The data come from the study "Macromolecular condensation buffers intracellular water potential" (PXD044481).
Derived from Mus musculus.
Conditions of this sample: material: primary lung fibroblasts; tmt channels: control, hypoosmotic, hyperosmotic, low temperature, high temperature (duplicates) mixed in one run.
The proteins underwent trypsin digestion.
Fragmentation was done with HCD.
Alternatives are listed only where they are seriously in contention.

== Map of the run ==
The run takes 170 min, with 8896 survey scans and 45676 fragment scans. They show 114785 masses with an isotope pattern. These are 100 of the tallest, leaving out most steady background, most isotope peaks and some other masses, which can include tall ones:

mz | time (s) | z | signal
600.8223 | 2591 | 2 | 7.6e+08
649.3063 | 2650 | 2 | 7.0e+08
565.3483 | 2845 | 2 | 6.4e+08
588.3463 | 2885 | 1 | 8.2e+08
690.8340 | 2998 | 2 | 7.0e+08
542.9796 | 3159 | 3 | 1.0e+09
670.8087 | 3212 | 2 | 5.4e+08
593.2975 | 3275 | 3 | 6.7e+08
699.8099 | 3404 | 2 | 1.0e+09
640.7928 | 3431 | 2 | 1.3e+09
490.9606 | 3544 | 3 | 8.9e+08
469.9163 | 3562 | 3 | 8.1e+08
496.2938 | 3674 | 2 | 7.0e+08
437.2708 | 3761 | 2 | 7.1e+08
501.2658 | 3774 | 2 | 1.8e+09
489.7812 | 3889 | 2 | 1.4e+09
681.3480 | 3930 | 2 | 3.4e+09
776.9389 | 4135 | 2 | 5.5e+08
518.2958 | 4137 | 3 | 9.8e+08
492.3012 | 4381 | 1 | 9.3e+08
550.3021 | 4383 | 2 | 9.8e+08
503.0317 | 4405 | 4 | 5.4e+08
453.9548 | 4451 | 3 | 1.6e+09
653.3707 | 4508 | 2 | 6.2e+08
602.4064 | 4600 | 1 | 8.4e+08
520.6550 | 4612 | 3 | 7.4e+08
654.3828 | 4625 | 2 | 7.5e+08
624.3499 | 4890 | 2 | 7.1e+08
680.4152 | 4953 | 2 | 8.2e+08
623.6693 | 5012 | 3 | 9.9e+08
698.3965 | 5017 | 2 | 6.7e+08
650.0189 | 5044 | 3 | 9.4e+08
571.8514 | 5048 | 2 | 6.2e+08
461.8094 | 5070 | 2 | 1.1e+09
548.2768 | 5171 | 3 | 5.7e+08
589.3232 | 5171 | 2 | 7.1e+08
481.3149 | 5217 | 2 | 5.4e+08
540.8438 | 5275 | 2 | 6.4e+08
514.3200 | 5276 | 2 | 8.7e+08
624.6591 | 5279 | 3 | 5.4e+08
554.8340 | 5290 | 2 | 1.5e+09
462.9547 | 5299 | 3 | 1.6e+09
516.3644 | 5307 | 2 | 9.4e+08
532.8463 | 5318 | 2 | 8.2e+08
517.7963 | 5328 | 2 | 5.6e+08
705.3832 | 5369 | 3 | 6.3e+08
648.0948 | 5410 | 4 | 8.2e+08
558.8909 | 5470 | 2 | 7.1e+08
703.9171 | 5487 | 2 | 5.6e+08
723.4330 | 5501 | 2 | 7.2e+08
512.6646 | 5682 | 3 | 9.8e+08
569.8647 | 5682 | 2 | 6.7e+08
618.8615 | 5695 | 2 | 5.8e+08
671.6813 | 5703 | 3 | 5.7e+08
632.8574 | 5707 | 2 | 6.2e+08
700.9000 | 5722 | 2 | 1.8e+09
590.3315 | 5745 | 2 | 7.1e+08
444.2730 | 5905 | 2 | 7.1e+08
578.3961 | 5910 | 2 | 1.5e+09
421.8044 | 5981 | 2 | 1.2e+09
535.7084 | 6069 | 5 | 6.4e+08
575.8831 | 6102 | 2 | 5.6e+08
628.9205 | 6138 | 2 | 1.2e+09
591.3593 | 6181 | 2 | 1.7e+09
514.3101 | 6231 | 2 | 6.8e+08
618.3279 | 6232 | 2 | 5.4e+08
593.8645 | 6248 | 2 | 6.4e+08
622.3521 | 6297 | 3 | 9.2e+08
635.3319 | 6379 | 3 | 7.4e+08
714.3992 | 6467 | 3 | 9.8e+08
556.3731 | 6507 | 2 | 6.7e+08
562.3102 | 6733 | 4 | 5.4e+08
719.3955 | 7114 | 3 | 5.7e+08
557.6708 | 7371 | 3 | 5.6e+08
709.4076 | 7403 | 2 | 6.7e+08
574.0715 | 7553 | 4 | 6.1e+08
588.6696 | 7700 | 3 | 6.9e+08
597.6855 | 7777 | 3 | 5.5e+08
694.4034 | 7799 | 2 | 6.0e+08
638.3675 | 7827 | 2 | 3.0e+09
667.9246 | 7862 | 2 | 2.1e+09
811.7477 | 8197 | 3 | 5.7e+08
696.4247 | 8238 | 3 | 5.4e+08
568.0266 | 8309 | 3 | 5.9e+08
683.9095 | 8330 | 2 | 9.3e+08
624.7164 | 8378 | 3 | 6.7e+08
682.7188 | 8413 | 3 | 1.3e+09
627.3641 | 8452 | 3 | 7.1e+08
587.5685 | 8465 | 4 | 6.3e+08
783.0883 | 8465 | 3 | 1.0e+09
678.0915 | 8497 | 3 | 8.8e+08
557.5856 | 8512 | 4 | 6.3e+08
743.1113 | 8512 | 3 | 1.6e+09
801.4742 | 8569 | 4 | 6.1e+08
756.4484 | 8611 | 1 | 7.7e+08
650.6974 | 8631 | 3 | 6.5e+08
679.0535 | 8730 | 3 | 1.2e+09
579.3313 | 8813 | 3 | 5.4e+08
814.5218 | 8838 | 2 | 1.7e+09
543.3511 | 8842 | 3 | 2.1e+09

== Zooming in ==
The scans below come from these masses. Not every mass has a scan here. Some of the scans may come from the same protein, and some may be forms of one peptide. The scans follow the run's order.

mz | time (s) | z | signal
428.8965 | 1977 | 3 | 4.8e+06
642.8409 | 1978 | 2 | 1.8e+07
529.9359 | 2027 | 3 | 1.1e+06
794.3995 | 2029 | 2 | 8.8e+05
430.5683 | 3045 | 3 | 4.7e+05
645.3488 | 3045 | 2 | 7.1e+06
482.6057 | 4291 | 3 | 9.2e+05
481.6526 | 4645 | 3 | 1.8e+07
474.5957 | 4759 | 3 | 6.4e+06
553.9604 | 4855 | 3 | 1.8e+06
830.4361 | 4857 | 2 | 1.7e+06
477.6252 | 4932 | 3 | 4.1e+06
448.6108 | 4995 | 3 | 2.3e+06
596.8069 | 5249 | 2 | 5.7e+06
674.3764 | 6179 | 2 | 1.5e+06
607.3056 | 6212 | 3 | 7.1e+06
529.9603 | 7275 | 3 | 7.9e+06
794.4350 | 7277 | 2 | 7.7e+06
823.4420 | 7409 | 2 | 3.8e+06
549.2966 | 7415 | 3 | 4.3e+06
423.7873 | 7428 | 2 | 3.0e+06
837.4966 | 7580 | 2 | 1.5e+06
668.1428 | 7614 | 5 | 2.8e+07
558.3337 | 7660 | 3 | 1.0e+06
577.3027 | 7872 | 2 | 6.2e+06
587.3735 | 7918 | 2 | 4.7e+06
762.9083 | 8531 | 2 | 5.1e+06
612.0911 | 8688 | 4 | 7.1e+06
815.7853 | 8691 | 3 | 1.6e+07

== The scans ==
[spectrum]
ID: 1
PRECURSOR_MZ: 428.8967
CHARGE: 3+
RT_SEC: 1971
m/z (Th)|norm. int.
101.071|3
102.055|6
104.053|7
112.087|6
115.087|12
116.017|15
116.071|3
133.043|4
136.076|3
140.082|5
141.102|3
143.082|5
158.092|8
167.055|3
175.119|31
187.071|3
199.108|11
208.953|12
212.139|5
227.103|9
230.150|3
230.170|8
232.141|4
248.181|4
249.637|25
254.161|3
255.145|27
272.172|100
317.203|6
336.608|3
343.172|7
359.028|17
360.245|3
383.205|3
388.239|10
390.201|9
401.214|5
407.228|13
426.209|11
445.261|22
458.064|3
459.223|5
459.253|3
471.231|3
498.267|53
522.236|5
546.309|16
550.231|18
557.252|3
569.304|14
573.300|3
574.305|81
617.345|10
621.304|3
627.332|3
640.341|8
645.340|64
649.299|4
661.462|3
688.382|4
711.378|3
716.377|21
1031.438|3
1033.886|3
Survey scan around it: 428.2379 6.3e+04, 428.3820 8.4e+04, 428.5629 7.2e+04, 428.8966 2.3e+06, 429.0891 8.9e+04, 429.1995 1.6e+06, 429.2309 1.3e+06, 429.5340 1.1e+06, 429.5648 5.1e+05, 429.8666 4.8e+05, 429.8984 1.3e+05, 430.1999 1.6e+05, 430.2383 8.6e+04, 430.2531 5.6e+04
Matches: {"[TMT6plex]-SAGEAAAPEPR": 0.99}
Matched peaks:
272.172 y2+
574.305 b4+
645.340 b5+
498.267 y4+
175.119 y1+
255.145 y2-NH3+
249.637 y4++
445.261 b3+
716.377 b6+
546.309 a4+
569.304 y5+
115.087 int AA-CO
199.108 int PE-CO
388.239 b2+
617.345 a5+
227.103 int PE
158.092 y1-NH3+
640.341 y6+
230.170 intact tag
102.055 imm(E)
112.087 imm(R-NH3)
317.203 b1+
401.214 y3+
143.082 int AA
688.382 a6+
711.378 y7+
254.161 y2-H2O+
360.245 a2+
627.332 b5-H2O+
187.071 int GE
383.205 y3-H2O+

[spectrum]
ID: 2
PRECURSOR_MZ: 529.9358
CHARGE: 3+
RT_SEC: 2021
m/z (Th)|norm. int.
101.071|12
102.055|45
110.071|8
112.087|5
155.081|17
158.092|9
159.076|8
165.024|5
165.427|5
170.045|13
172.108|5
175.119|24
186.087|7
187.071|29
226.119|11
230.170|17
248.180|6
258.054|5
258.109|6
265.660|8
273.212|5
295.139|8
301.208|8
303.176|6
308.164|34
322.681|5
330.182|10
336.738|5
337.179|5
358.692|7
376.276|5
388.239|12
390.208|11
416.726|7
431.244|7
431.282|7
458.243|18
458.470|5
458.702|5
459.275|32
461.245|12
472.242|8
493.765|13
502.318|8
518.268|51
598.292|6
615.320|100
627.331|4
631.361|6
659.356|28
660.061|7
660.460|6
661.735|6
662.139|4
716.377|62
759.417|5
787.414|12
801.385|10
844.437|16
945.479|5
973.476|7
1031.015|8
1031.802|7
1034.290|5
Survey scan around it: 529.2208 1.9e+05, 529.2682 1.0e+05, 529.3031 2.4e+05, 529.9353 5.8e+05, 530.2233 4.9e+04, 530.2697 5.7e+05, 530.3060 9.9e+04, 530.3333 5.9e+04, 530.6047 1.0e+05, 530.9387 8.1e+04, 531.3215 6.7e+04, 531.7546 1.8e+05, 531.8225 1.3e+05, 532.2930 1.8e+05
Matches: {"[TMT6plex]-ASAAEGAGEPGASAGR": 0.99}
Matched peaks:
615.320 y7+
716.377 b6+
518.268 y6+
102.055 imm(E)
308.164 y7++
459.275 b3+
187.071 int EG
659.356 b5+
175.119 y1+
155.081 int PG
230.170 intact tag
844.437 b8+
461.245 y5+
787.414 b7+
388.239 b2+
390.208 y4+
226.119 int PGA
801.385 y9+
158.092 y1-NH3+
301.208 b1+
159.076 int SA
431.282 a3+
973.476 b9+
186.087 int GAG
598.292 y7-NH3+
631.361 a5+
258.109 int AEG
303.176 y3+
945.479 a9+
112.087 imm(R-NH3)
273.212 a1+
759.417 a7+

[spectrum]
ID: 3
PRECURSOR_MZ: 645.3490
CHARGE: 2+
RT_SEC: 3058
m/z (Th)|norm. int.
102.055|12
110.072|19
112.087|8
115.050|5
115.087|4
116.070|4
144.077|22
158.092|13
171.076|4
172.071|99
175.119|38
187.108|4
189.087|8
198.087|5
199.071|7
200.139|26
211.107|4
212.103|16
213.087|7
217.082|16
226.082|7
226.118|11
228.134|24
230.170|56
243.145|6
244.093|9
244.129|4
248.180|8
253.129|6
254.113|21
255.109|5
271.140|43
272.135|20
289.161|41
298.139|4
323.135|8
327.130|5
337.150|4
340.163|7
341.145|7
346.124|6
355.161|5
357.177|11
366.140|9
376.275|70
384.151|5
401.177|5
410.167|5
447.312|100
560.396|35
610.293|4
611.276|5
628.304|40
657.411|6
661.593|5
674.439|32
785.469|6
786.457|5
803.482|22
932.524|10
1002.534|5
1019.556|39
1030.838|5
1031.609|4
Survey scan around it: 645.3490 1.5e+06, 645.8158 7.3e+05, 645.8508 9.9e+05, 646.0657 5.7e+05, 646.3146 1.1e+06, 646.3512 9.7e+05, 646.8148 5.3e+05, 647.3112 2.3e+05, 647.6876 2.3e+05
Matches: {"NGVSEENLAK[TMT6plex]": 0.99}
Matched peaks:
447.312 y2+
172.071 b2+
376.275 y1+
230.170 intact tag
271.140 b3+
1019.556 y7+
560.396 y3+
674.439 y4+
200.139 int NL-CO
228.134 int NL
144.077 a2+
803.482 y5+
254.113 b3-NH3+
217.082 int SE
102.055 imm(E)
226.118 int GVS-H2O
357.177 int ENL
932.524 y6+
244.093 int EN
189.087 int SE-CO
341.145 b4-NH3+
340.163 b4-H2O+
199.071 int SE-H2O
226.082 int EN-H2O
657.411 y4-NH3+
243.145 a3+
253.129 b3-H2O+
346.124 int SEE
785.469 y5-H2O+
786.457 y5-NH3+
1002.534 y7-NH3+
244.129 int GVS
187.108 int VS

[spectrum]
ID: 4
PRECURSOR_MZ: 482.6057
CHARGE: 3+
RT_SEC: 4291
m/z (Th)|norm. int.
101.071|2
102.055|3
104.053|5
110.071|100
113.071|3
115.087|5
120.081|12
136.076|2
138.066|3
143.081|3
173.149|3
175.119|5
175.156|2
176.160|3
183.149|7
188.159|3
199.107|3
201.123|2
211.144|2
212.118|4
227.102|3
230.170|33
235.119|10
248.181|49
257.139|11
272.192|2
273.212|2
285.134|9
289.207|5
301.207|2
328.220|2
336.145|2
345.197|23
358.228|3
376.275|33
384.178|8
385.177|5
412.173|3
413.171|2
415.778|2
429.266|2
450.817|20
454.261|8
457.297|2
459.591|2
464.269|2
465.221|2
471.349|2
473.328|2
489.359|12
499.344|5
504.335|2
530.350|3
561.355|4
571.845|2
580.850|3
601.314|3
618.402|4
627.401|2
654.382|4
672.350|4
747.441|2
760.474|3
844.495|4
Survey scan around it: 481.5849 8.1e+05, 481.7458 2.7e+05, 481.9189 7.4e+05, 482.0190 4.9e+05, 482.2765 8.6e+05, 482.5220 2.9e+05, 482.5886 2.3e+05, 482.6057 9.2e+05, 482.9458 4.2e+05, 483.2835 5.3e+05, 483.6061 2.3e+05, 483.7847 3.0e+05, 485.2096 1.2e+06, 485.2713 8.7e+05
Matches: {"[TMT6plex]-QNEAFPGPK[TMT6plex]": 0.90}
Matched peaks:
230.170 intact tag
376.275 y1+
120.081 imm(F)
454.261 b2-H2O+
672.350 b4+
102.055 imm(E)
530.350 y3+
601.314 b3+
358.228 b1+
473.328 y2+
101.071 imm(Q)
627.401 y4+

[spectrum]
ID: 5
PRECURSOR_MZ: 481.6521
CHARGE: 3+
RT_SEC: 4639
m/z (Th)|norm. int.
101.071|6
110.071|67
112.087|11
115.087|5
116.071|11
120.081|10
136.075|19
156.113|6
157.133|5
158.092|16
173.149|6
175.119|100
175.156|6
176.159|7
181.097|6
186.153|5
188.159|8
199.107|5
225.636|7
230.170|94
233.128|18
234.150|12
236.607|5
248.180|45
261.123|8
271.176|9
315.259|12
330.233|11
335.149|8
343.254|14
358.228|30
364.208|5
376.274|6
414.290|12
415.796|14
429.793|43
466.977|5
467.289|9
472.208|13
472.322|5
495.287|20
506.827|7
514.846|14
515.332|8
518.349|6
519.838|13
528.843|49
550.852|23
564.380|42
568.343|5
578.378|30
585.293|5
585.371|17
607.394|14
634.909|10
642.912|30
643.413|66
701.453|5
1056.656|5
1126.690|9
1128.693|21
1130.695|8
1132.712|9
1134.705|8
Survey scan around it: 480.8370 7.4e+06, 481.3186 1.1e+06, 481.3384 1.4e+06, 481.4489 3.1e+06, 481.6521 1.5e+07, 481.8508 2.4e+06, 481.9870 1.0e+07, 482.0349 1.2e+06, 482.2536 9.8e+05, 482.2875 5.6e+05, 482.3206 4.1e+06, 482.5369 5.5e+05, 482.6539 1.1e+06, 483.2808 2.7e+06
Matches: {"[TMT6plex]-LASK[TMT6plex]PTVIR": 0.99}
Matched peaks:
175.119 y1+
230.170 intact tag
528.843 b6++
429.793 b4++
578.378 b7++
550.852 y8++
585.371 y5+
158.092 y1-NH3+
343.254 b1+
519.838 b6-H2O++
414.290 b2+
315.259 a1+
112.087 imm(R-NH3)
271.176 y2-NH3+
515.332 y7++
568.343 y5-NH3+

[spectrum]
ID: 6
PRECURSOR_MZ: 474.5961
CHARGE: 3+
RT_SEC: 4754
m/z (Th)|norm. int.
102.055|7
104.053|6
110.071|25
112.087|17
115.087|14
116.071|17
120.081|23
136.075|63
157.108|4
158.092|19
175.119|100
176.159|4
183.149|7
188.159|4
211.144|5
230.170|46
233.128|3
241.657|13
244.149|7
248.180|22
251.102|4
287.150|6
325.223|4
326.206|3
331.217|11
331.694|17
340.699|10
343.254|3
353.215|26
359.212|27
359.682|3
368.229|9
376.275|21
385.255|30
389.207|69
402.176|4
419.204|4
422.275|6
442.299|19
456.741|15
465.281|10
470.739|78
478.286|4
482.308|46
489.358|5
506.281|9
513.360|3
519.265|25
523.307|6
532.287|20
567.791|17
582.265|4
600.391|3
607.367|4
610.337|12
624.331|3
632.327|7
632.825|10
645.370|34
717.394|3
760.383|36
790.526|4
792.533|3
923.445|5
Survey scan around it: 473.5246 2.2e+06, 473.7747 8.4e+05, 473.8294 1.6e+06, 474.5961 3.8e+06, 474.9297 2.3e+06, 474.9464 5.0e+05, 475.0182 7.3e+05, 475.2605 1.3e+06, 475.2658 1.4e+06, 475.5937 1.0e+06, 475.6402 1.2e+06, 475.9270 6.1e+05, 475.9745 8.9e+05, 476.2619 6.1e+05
Matches: {"[TMT6plex]-EFRDYPPLR": 0.99}
Matched peaks:
175.119 y1+
470.739 b5++
389.207 b4++
136.075 imm(Y)
482.308 y4+
230.170 intact tag
760.383 b4-NH3+
645.370 y5+
385.255 y3+
359.212 b1+
519.265 b6++
120.081 imm(F)
532.287 y8++
158.092 y1-NH3+
567.791 b7++
112.087 imm(R-NH3)
331.694 b3++
241.657 y4++
331.217 a1+
465.281 y4-NH3+
506.281 b2+
368.229 y3-NH3+
183.149 int PL-CO
102.055 imm(E)
923.445 b5-NH3+
211.144 int PL
419.204 int FRD
157.108 y1-H2O+
478.286 a2+
582.265 int FRDY
624.331 b8++

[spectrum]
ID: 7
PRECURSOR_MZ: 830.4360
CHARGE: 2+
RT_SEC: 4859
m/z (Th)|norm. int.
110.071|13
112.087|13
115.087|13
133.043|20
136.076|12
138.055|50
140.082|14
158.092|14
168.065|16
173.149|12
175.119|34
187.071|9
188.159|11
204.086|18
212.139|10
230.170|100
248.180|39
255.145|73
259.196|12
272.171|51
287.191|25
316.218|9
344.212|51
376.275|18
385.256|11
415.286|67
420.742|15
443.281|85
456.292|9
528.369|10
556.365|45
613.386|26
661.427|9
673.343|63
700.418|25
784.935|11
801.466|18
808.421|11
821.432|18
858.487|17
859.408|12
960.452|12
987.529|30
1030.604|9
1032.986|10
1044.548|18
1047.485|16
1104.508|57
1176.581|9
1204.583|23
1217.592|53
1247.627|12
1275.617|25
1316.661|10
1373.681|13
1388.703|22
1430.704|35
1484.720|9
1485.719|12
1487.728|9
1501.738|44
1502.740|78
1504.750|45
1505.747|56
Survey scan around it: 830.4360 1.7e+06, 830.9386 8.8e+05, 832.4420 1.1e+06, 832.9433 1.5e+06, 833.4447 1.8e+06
Matches: {"[TMT6plex]-GGVLGSTGEGC[Carbamidomethyl]ALPR": 0.99}
Matched peaks:
230.170 intact tag
443.281 b3+
255.145 y2-NH3+
415.286 a3+
673.343 y6+
1104.508 y11+
1217.592 y12+
344.212 b2+
272.171 y2+
556.365 b4+
175.119 y1+
987.529 b9+
613.386 b5+
287.191 b1+
1275.617 b12+
700.418 b6+
1204.583 b11+
1388.703 b13+
133.043 imm(C(cam))
821.432 prec-H2O++
801.466 b7+
1044.548 b10+
858.487 b8+
1047.485 y10+
158.092 y1-NH3+
1373.681 y14+
112.087 imm(R-NH3)
1247.627 a12+
859.408 y8+
259.196 a1+
960.452 y9+
385.256 y3+
1316.661 y13+
528.369 a4+
187.071 int GE
1176.581 a11+
316.218 a2+
456.292 y4+

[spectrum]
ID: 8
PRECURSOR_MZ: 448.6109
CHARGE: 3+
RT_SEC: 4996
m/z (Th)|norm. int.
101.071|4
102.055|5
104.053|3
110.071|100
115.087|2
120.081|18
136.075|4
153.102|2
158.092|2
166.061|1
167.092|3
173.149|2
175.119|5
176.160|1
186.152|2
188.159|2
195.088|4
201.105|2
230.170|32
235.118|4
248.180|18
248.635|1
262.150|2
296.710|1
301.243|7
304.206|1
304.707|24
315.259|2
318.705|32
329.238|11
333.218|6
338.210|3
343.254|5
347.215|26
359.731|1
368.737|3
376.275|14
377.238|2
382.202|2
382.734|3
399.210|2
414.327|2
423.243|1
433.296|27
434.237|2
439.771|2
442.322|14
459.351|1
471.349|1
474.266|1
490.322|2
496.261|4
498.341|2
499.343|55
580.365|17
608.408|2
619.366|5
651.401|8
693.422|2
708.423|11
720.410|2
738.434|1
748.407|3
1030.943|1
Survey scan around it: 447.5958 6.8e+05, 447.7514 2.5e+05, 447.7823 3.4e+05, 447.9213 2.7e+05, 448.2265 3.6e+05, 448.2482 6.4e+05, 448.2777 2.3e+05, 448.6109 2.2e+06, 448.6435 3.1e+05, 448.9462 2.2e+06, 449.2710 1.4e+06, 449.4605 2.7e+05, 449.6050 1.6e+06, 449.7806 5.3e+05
Matches: {"[TMT6plex]-VLGHGAFGK[TMT6plex]": 0.99}
Matched peaks:
110.071 imm(H)
499.343 b3+
230.170 intact tag
318.705 b4++
433.296 y2+
347.215 b5++
120.081 imm(F)
580.365 y3+
442.322 b2+
376.275 y1+
708.423 y5+
329.238 b1+
651.401 y4+
301.243 a1+
195.088 int GH
338.210 b5-H2O++
382.734 b6++
167.092 int GH-CO
693.422 b5+
414.327 a2+
471.349 a3+
423.243 y6++

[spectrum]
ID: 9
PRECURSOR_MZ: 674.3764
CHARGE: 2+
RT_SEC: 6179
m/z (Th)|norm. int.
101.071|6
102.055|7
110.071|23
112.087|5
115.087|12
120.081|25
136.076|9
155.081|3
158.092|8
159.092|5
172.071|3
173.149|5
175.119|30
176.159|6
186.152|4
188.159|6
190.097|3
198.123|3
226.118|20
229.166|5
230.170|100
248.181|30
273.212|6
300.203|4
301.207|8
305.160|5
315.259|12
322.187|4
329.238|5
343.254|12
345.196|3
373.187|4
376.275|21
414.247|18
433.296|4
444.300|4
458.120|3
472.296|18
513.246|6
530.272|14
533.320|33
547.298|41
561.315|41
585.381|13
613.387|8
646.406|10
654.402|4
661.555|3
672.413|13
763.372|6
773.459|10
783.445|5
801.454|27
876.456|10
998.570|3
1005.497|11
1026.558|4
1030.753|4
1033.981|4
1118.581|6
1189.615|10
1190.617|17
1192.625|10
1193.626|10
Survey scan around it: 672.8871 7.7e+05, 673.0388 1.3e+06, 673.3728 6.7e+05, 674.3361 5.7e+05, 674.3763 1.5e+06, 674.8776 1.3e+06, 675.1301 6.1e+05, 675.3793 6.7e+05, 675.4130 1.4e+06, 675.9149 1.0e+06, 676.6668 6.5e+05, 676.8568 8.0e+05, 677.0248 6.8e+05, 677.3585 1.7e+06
Matches: {"[TMT6plex]-LELSEPQFR": 0.99}
Matched peaks:
230.170 intact tag
547.298 y4+
175.119 y1+
801.454 b5+
120.081 imm(F)
472.296 b2+
530.272 y4-NH3+
585.381 b3+
672.413 b4+
315.259 a1+
343.254 b1+
1005.497 y8+
876.456 y7+
773.459 a5+
158.092 y1-NH3+
102.055 imm(E)
101.071 imm(Q)
763.372 y6+
305.160 y2-NH3+
112.087 imm(R-NH3)
783.445 b5-H2O+
1026.558 b7+
373.187 y6-H2O++
322.187 y2+
654.402 b4-H2O+
444.300 a2+
998.570 a7+

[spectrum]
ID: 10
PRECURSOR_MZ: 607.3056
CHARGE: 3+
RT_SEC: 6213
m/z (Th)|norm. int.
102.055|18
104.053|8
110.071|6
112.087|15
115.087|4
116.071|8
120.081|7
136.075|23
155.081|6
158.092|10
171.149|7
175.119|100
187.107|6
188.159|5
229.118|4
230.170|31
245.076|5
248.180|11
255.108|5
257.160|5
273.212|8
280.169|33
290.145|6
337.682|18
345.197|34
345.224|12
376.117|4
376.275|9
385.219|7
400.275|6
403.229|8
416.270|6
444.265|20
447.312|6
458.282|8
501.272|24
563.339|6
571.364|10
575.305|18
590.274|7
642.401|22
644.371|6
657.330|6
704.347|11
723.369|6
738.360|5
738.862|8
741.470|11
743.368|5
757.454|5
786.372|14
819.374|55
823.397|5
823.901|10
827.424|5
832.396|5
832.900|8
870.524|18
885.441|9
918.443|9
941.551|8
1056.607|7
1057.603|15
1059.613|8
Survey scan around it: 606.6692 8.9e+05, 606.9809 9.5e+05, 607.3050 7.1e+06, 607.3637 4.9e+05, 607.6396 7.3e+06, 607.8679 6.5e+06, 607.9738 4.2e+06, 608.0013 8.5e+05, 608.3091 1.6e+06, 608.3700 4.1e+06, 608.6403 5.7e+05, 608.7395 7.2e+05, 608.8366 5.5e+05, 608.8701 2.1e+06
Matches: {"[TMT6plex]-DVMEDVVEDRLDR": 0.99}
Matched peaks:
175.119 y1+
819.374 b5+
345.197 b1+
280.169 y4++
230.170 intact tag
501.272 y8++
444.265 b2+
337.682 y5++
102.055 imm(E)
575.305 b3+
112.087 imm(R-NH3)
786.372 y6-NH3+
704.347 b4+
158.092 y1-NH3+
918.443 b6+
885.441 y7-NH3+
738.862 y12++ 13C
104.053 imm(M)
403.229 y3+
385.219 y3-H2O+
416.270 a2+
657.330 y5-NH3+
290.145 y2+
738.360 y12++
245.076 int ED
823.397 b12++
229.118 int VE
376.117 int MED
Looks chimeric with: [TMT6plex]-DLLAVEAVR (2+), giving y3+ 345.224, b2+ 458.282, b3+ 571.364, b4+ 642.401, y6+ 644.371, b5+ 741.470, y7+ 757.454, b7+ 941.551

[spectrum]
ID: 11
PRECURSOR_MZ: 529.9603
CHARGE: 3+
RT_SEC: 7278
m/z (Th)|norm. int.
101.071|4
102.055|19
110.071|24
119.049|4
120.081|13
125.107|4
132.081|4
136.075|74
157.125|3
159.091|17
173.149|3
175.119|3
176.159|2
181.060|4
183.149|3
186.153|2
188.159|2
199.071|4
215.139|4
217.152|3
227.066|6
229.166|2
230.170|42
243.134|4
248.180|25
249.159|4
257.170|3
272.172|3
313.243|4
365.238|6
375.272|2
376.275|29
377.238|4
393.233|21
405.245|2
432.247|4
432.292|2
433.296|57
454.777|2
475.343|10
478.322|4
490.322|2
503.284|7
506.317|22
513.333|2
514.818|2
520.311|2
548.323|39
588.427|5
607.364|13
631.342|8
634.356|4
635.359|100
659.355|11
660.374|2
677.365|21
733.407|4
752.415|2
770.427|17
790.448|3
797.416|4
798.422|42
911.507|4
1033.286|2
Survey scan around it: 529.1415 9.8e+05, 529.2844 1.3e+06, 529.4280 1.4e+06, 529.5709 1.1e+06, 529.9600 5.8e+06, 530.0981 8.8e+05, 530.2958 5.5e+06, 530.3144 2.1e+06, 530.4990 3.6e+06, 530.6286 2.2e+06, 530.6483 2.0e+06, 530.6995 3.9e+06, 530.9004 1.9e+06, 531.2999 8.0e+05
Matches: {"[TMT6plex]-YLEYLEDGK[TMT6plex]": 0.99}
Matched peaks:
635.359 b3+
136.075 imm(Y)
433.296 y2+
230.170 intact tag
798.422 b4+
548.323 y3+
376.275 y1+
506.317 b2+
677.365 y4+
393.233 b1+
102.055 imm(E)
770.427 a4+
607.364 a3+
659.355 y4-H2O+
365.238 a1+
911.507 b5+
215.139 int LE-CO
243.134 int LE
478.322 a2+
217.152 y2++
790.448 y5+

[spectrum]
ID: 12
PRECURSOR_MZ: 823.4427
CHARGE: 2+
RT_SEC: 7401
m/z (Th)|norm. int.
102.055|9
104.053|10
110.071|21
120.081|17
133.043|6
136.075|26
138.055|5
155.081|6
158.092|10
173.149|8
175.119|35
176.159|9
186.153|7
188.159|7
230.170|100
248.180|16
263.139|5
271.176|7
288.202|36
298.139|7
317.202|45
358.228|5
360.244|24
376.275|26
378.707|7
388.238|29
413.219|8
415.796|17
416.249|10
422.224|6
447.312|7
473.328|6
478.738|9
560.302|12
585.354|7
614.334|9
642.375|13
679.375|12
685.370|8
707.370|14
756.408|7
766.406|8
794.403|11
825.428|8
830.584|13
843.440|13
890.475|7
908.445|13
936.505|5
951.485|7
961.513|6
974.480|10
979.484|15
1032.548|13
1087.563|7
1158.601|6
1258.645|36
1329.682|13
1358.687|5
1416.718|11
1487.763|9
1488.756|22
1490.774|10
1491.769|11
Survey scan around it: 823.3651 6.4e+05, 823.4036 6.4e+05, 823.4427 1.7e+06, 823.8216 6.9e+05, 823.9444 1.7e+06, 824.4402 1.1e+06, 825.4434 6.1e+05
Matches: {"[TMT6plex]-SAPEAASMLAAELR": 0.99}
Matched peaks:
230.170 intact tag
317.202 b1+
288.202 y2+
1258.645 y12+
175.119 y1+
388.238 b2+
360.244 a2+
1032.548 y10+
843.440 b7+
1329.682 y13+
974.480 b8+
158.092 y1-NH3+
104.053 imm(M)
614.334 b4+
102.055 imm(E)
685.370 b5+
825.428 b7-H2O+
890.475 y8+
298.139 int APE
1087.563 b9+
756.408 b6+
271.176 y2-NH3+
961.513 y9+
1158.601 b10+
1358.687 b12+

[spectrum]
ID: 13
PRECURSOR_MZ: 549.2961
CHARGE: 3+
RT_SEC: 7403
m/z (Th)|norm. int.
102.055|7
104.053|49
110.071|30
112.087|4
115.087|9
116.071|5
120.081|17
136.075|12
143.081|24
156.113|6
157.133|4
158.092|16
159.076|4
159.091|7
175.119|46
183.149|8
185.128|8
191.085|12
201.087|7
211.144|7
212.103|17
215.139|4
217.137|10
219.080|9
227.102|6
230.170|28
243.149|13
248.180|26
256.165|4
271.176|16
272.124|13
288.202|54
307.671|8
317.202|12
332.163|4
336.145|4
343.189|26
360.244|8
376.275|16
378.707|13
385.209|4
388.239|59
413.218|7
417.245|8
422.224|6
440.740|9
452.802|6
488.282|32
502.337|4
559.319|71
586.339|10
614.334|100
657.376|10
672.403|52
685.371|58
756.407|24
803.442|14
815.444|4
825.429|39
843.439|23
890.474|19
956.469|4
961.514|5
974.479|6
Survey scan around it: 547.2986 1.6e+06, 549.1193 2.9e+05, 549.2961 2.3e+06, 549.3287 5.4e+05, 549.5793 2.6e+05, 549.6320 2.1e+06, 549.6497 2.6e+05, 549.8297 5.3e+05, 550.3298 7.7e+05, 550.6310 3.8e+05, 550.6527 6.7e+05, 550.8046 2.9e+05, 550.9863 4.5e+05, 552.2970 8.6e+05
The same neutral mass as scan 12, at another charge and at about the same time. Recurring here: that scan's b5+, b6+, b7+, b8+, y1+, y2+, y8+ and y9+.
Matches: {"[TMT6plex]-SAPEAASMLAAELR": 0.99}
Matched peaks:
614.334 b4+
559.319 y5+
388.239 b2+
685.371 b5+
288.202 y2+
672.403 y6+
104.053 imm(M)
175.119 y1+
825.429 b7-H2O+
488.282 y4+
230.170 intact tag
143.081 int AA
756.407 b6+
843.439 b7+
890.474 y8+
158.092 y1-NH3+
271.176 y2-NH3+
803.442 y7+
272.124 int EAA
191.085 int SM-CO
317.202 b1+
586.339 a4+
657.376 a5+
115.087 int AA-CO
219.080 int SM
417.245 y3+
360.244 a2+
185.128 int LA
201.087 int EA
102.055 imm(E)
974.479 b8+
227.102 int PE
961.514 y9+
157.133 int LA-CO
159.076 int AS
332.163 int SML
112.087 imm(R-NH3)
256.165 int LAA
385.209 int LAAE
815.444 a7+
956.469 b8-H2O+

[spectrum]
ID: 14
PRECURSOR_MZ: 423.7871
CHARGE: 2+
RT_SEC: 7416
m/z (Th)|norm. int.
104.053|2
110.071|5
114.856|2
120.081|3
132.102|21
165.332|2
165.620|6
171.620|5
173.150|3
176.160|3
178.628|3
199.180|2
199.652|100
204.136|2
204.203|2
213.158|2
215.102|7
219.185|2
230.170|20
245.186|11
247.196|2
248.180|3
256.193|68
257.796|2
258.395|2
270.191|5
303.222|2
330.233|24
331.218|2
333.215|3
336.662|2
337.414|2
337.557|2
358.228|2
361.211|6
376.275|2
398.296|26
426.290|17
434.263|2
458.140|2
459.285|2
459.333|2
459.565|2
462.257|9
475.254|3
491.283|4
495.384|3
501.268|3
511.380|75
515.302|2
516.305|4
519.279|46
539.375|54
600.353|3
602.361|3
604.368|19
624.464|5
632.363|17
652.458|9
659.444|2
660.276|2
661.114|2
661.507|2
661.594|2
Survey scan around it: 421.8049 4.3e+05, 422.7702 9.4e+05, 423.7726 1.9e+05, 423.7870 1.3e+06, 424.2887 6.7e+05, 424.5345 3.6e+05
Matches: unidentified

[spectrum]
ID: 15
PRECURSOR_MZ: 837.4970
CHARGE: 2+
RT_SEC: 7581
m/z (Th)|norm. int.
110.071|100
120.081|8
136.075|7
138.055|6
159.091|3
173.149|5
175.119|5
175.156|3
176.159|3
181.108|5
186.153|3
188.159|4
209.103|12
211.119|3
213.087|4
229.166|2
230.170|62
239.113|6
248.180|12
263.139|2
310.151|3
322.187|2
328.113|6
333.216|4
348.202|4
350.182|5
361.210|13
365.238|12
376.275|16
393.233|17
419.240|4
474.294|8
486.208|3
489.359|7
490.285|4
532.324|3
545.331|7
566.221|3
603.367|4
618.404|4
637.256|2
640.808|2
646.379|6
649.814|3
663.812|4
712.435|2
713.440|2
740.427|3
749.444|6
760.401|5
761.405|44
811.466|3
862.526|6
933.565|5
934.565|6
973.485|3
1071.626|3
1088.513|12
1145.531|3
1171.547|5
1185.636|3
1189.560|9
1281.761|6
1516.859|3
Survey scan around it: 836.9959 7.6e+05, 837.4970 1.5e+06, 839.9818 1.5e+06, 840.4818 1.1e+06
Matches: {"[TMT6plex]-YPLHAIMEIK[TMT6plex] with an M+1 precursor": 0.99}
Matched peaks:
110.071 imm(H)
230.170 intact tag
393.233 b1+
376.275 y1+
365.238 a1+
136.075 imm(Y)
489.359 y2+
934.565 y6+ 13C
749.444 y4+
862.526 y5+
933.565 y6+
419.240 int PLHA
603.367 b3+
618.404 y3+
490.285 b2+
348.202 int PLH
740.427 b4+
811.466 b5+
532.324 int PLHAI
712.435 a4+
713.440 a4+ 13C
322.187 int LHA

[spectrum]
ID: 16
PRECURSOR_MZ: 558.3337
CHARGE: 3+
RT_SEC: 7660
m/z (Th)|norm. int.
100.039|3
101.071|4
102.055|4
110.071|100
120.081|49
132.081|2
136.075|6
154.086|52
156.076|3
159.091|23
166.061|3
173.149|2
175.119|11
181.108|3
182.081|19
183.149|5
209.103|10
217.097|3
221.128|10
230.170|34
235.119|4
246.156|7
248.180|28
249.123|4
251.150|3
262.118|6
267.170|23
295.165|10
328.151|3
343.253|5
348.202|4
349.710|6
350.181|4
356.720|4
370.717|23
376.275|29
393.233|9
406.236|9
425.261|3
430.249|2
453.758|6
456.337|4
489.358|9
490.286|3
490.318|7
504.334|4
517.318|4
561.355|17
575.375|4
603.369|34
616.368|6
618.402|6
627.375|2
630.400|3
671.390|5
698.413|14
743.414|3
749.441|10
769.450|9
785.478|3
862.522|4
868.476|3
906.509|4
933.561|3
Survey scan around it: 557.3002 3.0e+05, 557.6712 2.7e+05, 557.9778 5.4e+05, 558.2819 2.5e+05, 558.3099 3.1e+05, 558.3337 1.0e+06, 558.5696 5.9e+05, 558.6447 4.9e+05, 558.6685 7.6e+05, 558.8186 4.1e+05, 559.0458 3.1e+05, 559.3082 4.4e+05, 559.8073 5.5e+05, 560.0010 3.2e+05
Matches: {"[TMT6plex]-YPLHAIMEIK[TMT6plex]": 0.99}
Matched peaks:
110.071 imm(H)
230.170 intact tag
603.369 b3+
376.275 y1+
370.717 b4++
749.441 y4+
393.233 b1+
489.358 y2+
406.236 b5++
136.075 imm(Y)
618.402 y3+
348.202 int PLH
575.375 a3+
102.055 imm(E)
862.522 y5+
490.286 b2+
933.561 y6+

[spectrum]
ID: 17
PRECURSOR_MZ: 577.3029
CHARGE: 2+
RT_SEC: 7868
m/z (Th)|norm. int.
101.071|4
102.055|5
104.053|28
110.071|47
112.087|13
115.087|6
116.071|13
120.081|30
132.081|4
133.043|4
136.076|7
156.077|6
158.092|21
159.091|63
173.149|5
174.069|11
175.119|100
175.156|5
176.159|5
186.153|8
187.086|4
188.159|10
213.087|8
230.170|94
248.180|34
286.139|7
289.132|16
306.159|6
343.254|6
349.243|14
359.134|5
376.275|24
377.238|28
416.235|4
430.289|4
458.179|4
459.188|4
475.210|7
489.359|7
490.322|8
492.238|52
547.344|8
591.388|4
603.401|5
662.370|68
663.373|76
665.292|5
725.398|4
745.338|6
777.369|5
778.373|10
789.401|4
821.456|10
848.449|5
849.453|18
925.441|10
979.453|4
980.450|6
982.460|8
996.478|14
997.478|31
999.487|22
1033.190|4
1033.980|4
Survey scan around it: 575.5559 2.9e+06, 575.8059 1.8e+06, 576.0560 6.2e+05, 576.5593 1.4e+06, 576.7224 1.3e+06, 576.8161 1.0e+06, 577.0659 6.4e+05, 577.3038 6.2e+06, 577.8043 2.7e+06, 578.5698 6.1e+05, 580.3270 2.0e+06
Matches: {"[TMT6plex]-FLGDWMR": 0.99}
Matched peaks:
175.119 y1+
230.170 intact tag
662.370 b4+
159.091 imm(W)
492.238 y3+
120.081 imm(F)
104.053 imm(M)
377.238 b1+
158.092 y1-NH3+
289.132 y2-NH3+
349.243 a1+
112.087 imm(R-NH3)
490.322 b2+
547.344 b3+
475.210 y3-NH3+
286.139 int LGD
306.159 y2+
848.449 b5+
777.369 y6+
359.134 int GDW

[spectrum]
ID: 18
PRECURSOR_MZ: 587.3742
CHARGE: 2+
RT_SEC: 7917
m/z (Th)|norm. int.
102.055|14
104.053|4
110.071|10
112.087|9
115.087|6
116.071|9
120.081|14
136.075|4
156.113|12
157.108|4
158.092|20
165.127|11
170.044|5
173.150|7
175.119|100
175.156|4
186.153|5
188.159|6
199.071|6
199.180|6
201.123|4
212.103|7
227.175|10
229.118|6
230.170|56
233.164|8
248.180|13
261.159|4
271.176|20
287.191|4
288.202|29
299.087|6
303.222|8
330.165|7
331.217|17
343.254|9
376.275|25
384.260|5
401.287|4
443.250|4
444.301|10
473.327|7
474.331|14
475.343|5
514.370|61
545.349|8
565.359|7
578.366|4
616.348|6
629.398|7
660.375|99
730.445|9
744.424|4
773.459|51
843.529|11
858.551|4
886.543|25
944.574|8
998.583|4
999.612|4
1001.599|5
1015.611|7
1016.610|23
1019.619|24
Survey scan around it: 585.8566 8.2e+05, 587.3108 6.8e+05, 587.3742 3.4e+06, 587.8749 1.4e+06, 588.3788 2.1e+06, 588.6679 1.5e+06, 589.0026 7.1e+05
Matches: {"[TMT6plex]-TLTDLLLR": 0.99}
Matched peaks:
175.119 y1+
660.375 b4+
514.370 y4+
230.170 intact tag
773.459 b5+
288.202 y2+
886.543 b6+
271.176 y2-NH3+
158.092 y1-NH3+
331.217 b1+
843.529 y7+
444.301 b2+
227.175 int LL
112.087 imm(R-NH3)
730.445 y6+
303.222 a1+
545.349 b3+
330.165 int LTD
629.398 y5+
199.180 int LL-CO
229.118 int DL
384.260 y3-NH3+
443.250 int LTDL
401.287 y3+
858.551 a6+
201.123 int DL-CO
157.108 y1-H2O+
578.366 prec-H2O++

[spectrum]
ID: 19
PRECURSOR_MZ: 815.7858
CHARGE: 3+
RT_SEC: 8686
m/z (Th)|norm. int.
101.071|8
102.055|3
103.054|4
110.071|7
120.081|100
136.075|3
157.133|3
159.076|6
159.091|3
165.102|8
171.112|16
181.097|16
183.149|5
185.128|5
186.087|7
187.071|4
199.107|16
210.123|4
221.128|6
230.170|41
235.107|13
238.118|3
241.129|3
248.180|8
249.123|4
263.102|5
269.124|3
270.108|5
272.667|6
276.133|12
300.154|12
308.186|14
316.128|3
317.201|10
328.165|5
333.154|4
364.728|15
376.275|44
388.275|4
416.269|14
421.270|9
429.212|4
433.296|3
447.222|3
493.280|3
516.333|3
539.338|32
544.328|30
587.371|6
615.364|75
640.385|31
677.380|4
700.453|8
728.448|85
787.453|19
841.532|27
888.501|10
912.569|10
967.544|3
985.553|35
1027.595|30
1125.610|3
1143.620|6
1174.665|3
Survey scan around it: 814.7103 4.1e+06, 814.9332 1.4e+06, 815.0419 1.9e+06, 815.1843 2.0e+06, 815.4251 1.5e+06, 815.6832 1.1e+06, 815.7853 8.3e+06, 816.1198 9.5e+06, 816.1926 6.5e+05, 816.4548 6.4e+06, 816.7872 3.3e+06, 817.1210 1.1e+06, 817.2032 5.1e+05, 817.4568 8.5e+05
Matches: {"[TMT6plex]-SVQALIADFQGTPTFTYK[TMT6plex]": 0.99}
Matched peaks:
120.081 imm(F)
728.448 b5+
615.364 b4+
376.275 y1+
230.170 intact tag
985.553 y6+
539.338 y2+
640.385 y3+
544.328 b3+
1027.595 b8+
841.532 b6+
787.453 y4+
171.112 int TP-CO
181.097 int TP-H2O
199.107 int TP
416.269 b2+
235.107 int DF-CO
276.133 int FQ
300.154 int IAD
888.501 y5+
912.569 b7+
317.201 b1+
101.071 imm(Q)
700.453 a5+
186.087 int QG
1143.620 y8+
587.371 a4+
221.128 int TF-CO
159.076 int GT
263.102 int DF
185.128 int AL
388.275 a2+
249.123 int TF
333.154 int FQG
187.071 int AD
136.075 imm(Y)
493.280 y6++
967.544 y6-H2O+
516.333 a3+
1174.665 b9+
1125.610 y8-H2O+
447.222 int IADF
157.133 int AL-CO

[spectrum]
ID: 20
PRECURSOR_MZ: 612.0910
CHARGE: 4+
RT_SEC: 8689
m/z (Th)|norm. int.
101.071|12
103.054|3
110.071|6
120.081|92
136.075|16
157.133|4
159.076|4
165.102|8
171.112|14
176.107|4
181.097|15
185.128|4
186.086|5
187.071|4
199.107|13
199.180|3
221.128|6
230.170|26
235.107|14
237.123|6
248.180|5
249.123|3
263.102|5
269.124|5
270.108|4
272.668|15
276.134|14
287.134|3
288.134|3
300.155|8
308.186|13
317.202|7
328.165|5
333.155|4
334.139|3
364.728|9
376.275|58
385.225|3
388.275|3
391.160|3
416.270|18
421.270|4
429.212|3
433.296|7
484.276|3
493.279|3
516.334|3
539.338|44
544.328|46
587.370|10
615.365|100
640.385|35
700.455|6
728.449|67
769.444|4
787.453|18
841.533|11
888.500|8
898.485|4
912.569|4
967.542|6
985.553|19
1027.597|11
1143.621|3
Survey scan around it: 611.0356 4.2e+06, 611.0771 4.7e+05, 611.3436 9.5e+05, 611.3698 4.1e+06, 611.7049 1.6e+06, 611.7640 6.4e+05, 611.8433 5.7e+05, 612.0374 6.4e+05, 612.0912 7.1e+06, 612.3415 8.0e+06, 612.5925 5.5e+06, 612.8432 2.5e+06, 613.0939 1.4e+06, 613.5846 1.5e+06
The same neutral mass as scan 19, in a different charge state and at about the same time. The peaks in common include scan 19's y1+, y2+, y3+, y4+, y5+, y6+, y6++ and y8+.
Matches: {"[TMT6plex]-SVQALIADFQGTPTFTYK[TMT6plex]": 0.99}
Matched peaks:
615.365 b4+
120.081 imm(F)
728.449 b5+
376.275 y1+
544.328 b3+
539.338 y2+
640.385 y3+
230.170 intact tag
985.553 y6+
787.453 y4+
416.270 b2+
136.075 imm(Y)
181.097 int TP-H2O
171.112 int TP-CO
235.107 int DF-CO
276.134 int FQ
199.107 int TP
101.071 imm(Q)
1027.597 b8+
841.533 b6+
587.370 a4+
300.155 int IAD
888.500 y5+
317.202 b1+
221.128 int TF-CO
700.455 a5+
967.542 y6-H2O+
263.102 int DF
269.124 int QGT-H2O
186.086 int QG
159.076 int GT
185.128 int AL
912.569 b7+
333.155 int FQG
157.133 int AL-CO
187.071 int AD
769.444 y4-H2O+
249.123 int TF
287.134 int QGT
388.275 a2+
516.334 a3+
484.276 y6-H2O++
1143.621 y8+
391.160 int DFQ
334.139 int ADF
493.279 y6++
385.225 y4-H2O++

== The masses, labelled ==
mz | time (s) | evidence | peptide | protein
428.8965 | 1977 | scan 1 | [TMT6plex]-SAGEAAAPEPR | Wfs1
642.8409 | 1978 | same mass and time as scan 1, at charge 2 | [TMT6plex]-SAGEAAAPEPR | Wfs1
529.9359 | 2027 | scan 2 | [TMT6plex]-ASAAEGAGEPGASAGR | Wdr26
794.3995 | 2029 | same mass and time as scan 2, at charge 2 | [TMT6plex]-ASAAEGAGEPGASAGR | Wdr26
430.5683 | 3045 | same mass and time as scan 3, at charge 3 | NGVSEENLAK[TMT6plex] | Stxbp2
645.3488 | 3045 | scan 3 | NGVSEENLAK[TMT6plex] | Stxbp2
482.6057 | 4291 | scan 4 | [TMT6plex]-QNEAFPGPK[TMT6plex] | Atg2a
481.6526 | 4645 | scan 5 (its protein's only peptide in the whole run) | [TMT6plex]-LASK[TMT6plex]PTVIR | Olfml2b (rests on one peptide)
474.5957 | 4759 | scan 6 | [TMT6plex]-EFRDYPPLR | Tecr
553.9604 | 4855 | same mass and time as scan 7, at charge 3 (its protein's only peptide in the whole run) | [TMT6plex]-GGVLGSTGEGC[Carbamidomethyl]ALPR | Ctu1 (rests on one peptide)
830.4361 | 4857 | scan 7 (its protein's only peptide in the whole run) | [TMT6plex]-GGVLGSTGEGC[Carbamidomethyl]ALPR | Ctu1 (rests on one peptide)
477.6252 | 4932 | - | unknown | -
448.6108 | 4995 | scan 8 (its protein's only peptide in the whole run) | [TMT6plex]-VLGHGAFGK[TMT6plex] | Flt4 (rests on one peptide)
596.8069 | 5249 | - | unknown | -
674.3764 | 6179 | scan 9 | [TMT6plex]-LELSEPQFR | Atg2a
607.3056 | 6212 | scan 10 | [TMT6plex]-DVMEDVVEDRLDR | Stxbp2
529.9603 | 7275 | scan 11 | [TMT6plex]-YLEYLEDGK[TMT6plex] | Wdr26
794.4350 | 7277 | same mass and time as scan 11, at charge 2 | [TMT6plex]-YLEYLEDGK[TMT6plex] | Wdr26
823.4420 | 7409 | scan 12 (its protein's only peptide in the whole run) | [TMT6plex]-SAPEAASMLAAELR | Scarf2 (rests on one peptide)
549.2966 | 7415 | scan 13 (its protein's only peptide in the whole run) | [TMT6plex]-SAPEAASMLAAELR | Scarf2 (rests on one peptide)
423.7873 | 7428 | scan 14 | unknown | -
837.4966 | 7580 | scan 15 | [TMT6plex]-YPLHAIMEIK[TMT6plex] with an M+1 precursor | Wfs1
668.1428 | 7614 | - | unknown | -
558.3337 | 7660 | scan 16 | [TMT6plex]-YPLHAIMEIK[TMT6plex] | Wfs1
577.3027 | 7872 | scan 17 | [TMT6plex]-FLGDWMR | Wfs1
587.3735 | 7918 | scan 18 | [TMT6plex]-TLTDLLLR | Wfs1
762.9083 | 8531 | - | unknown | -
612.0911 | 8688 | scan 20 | [TMT6plex]-SVQALIADFQGTPTFTYK[TMT6plex] | Stxbp2
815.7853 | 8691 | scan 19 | [TMT6plex]-SVQALIADFQGTPTFTYK[TMT6plex] | Stxbp2

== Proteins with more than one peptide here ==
- Scans 1, 15, 16, 17 and 18: 4 peptides of Wolframin (Wfs1, P56695). These scans cover residues 55-65, 293-302, 378-385 and 728-734 of its 890 residues.
- Scans 2 and 11: 2 peptides of WD repeat-containing protein 26 (Wdr26, A0A494BB75). These scans cover residues 26-41 and 288-296 of its 729 residues.
- Scans 3, 10, 19 and 20: 3 peptides of Syntaxin-binding protein 2 (Stxbp2, Q64324). These scans cover residues 83-100, 415-424 and 481-493 of its 593 residues.
- Scans 4 and 9: 2 peptides of Autophagy-related protein 2 homolog A (Atg2a, Q6P4T0). These scans cover residues 267-275 and 670-678 of its 1914 residues.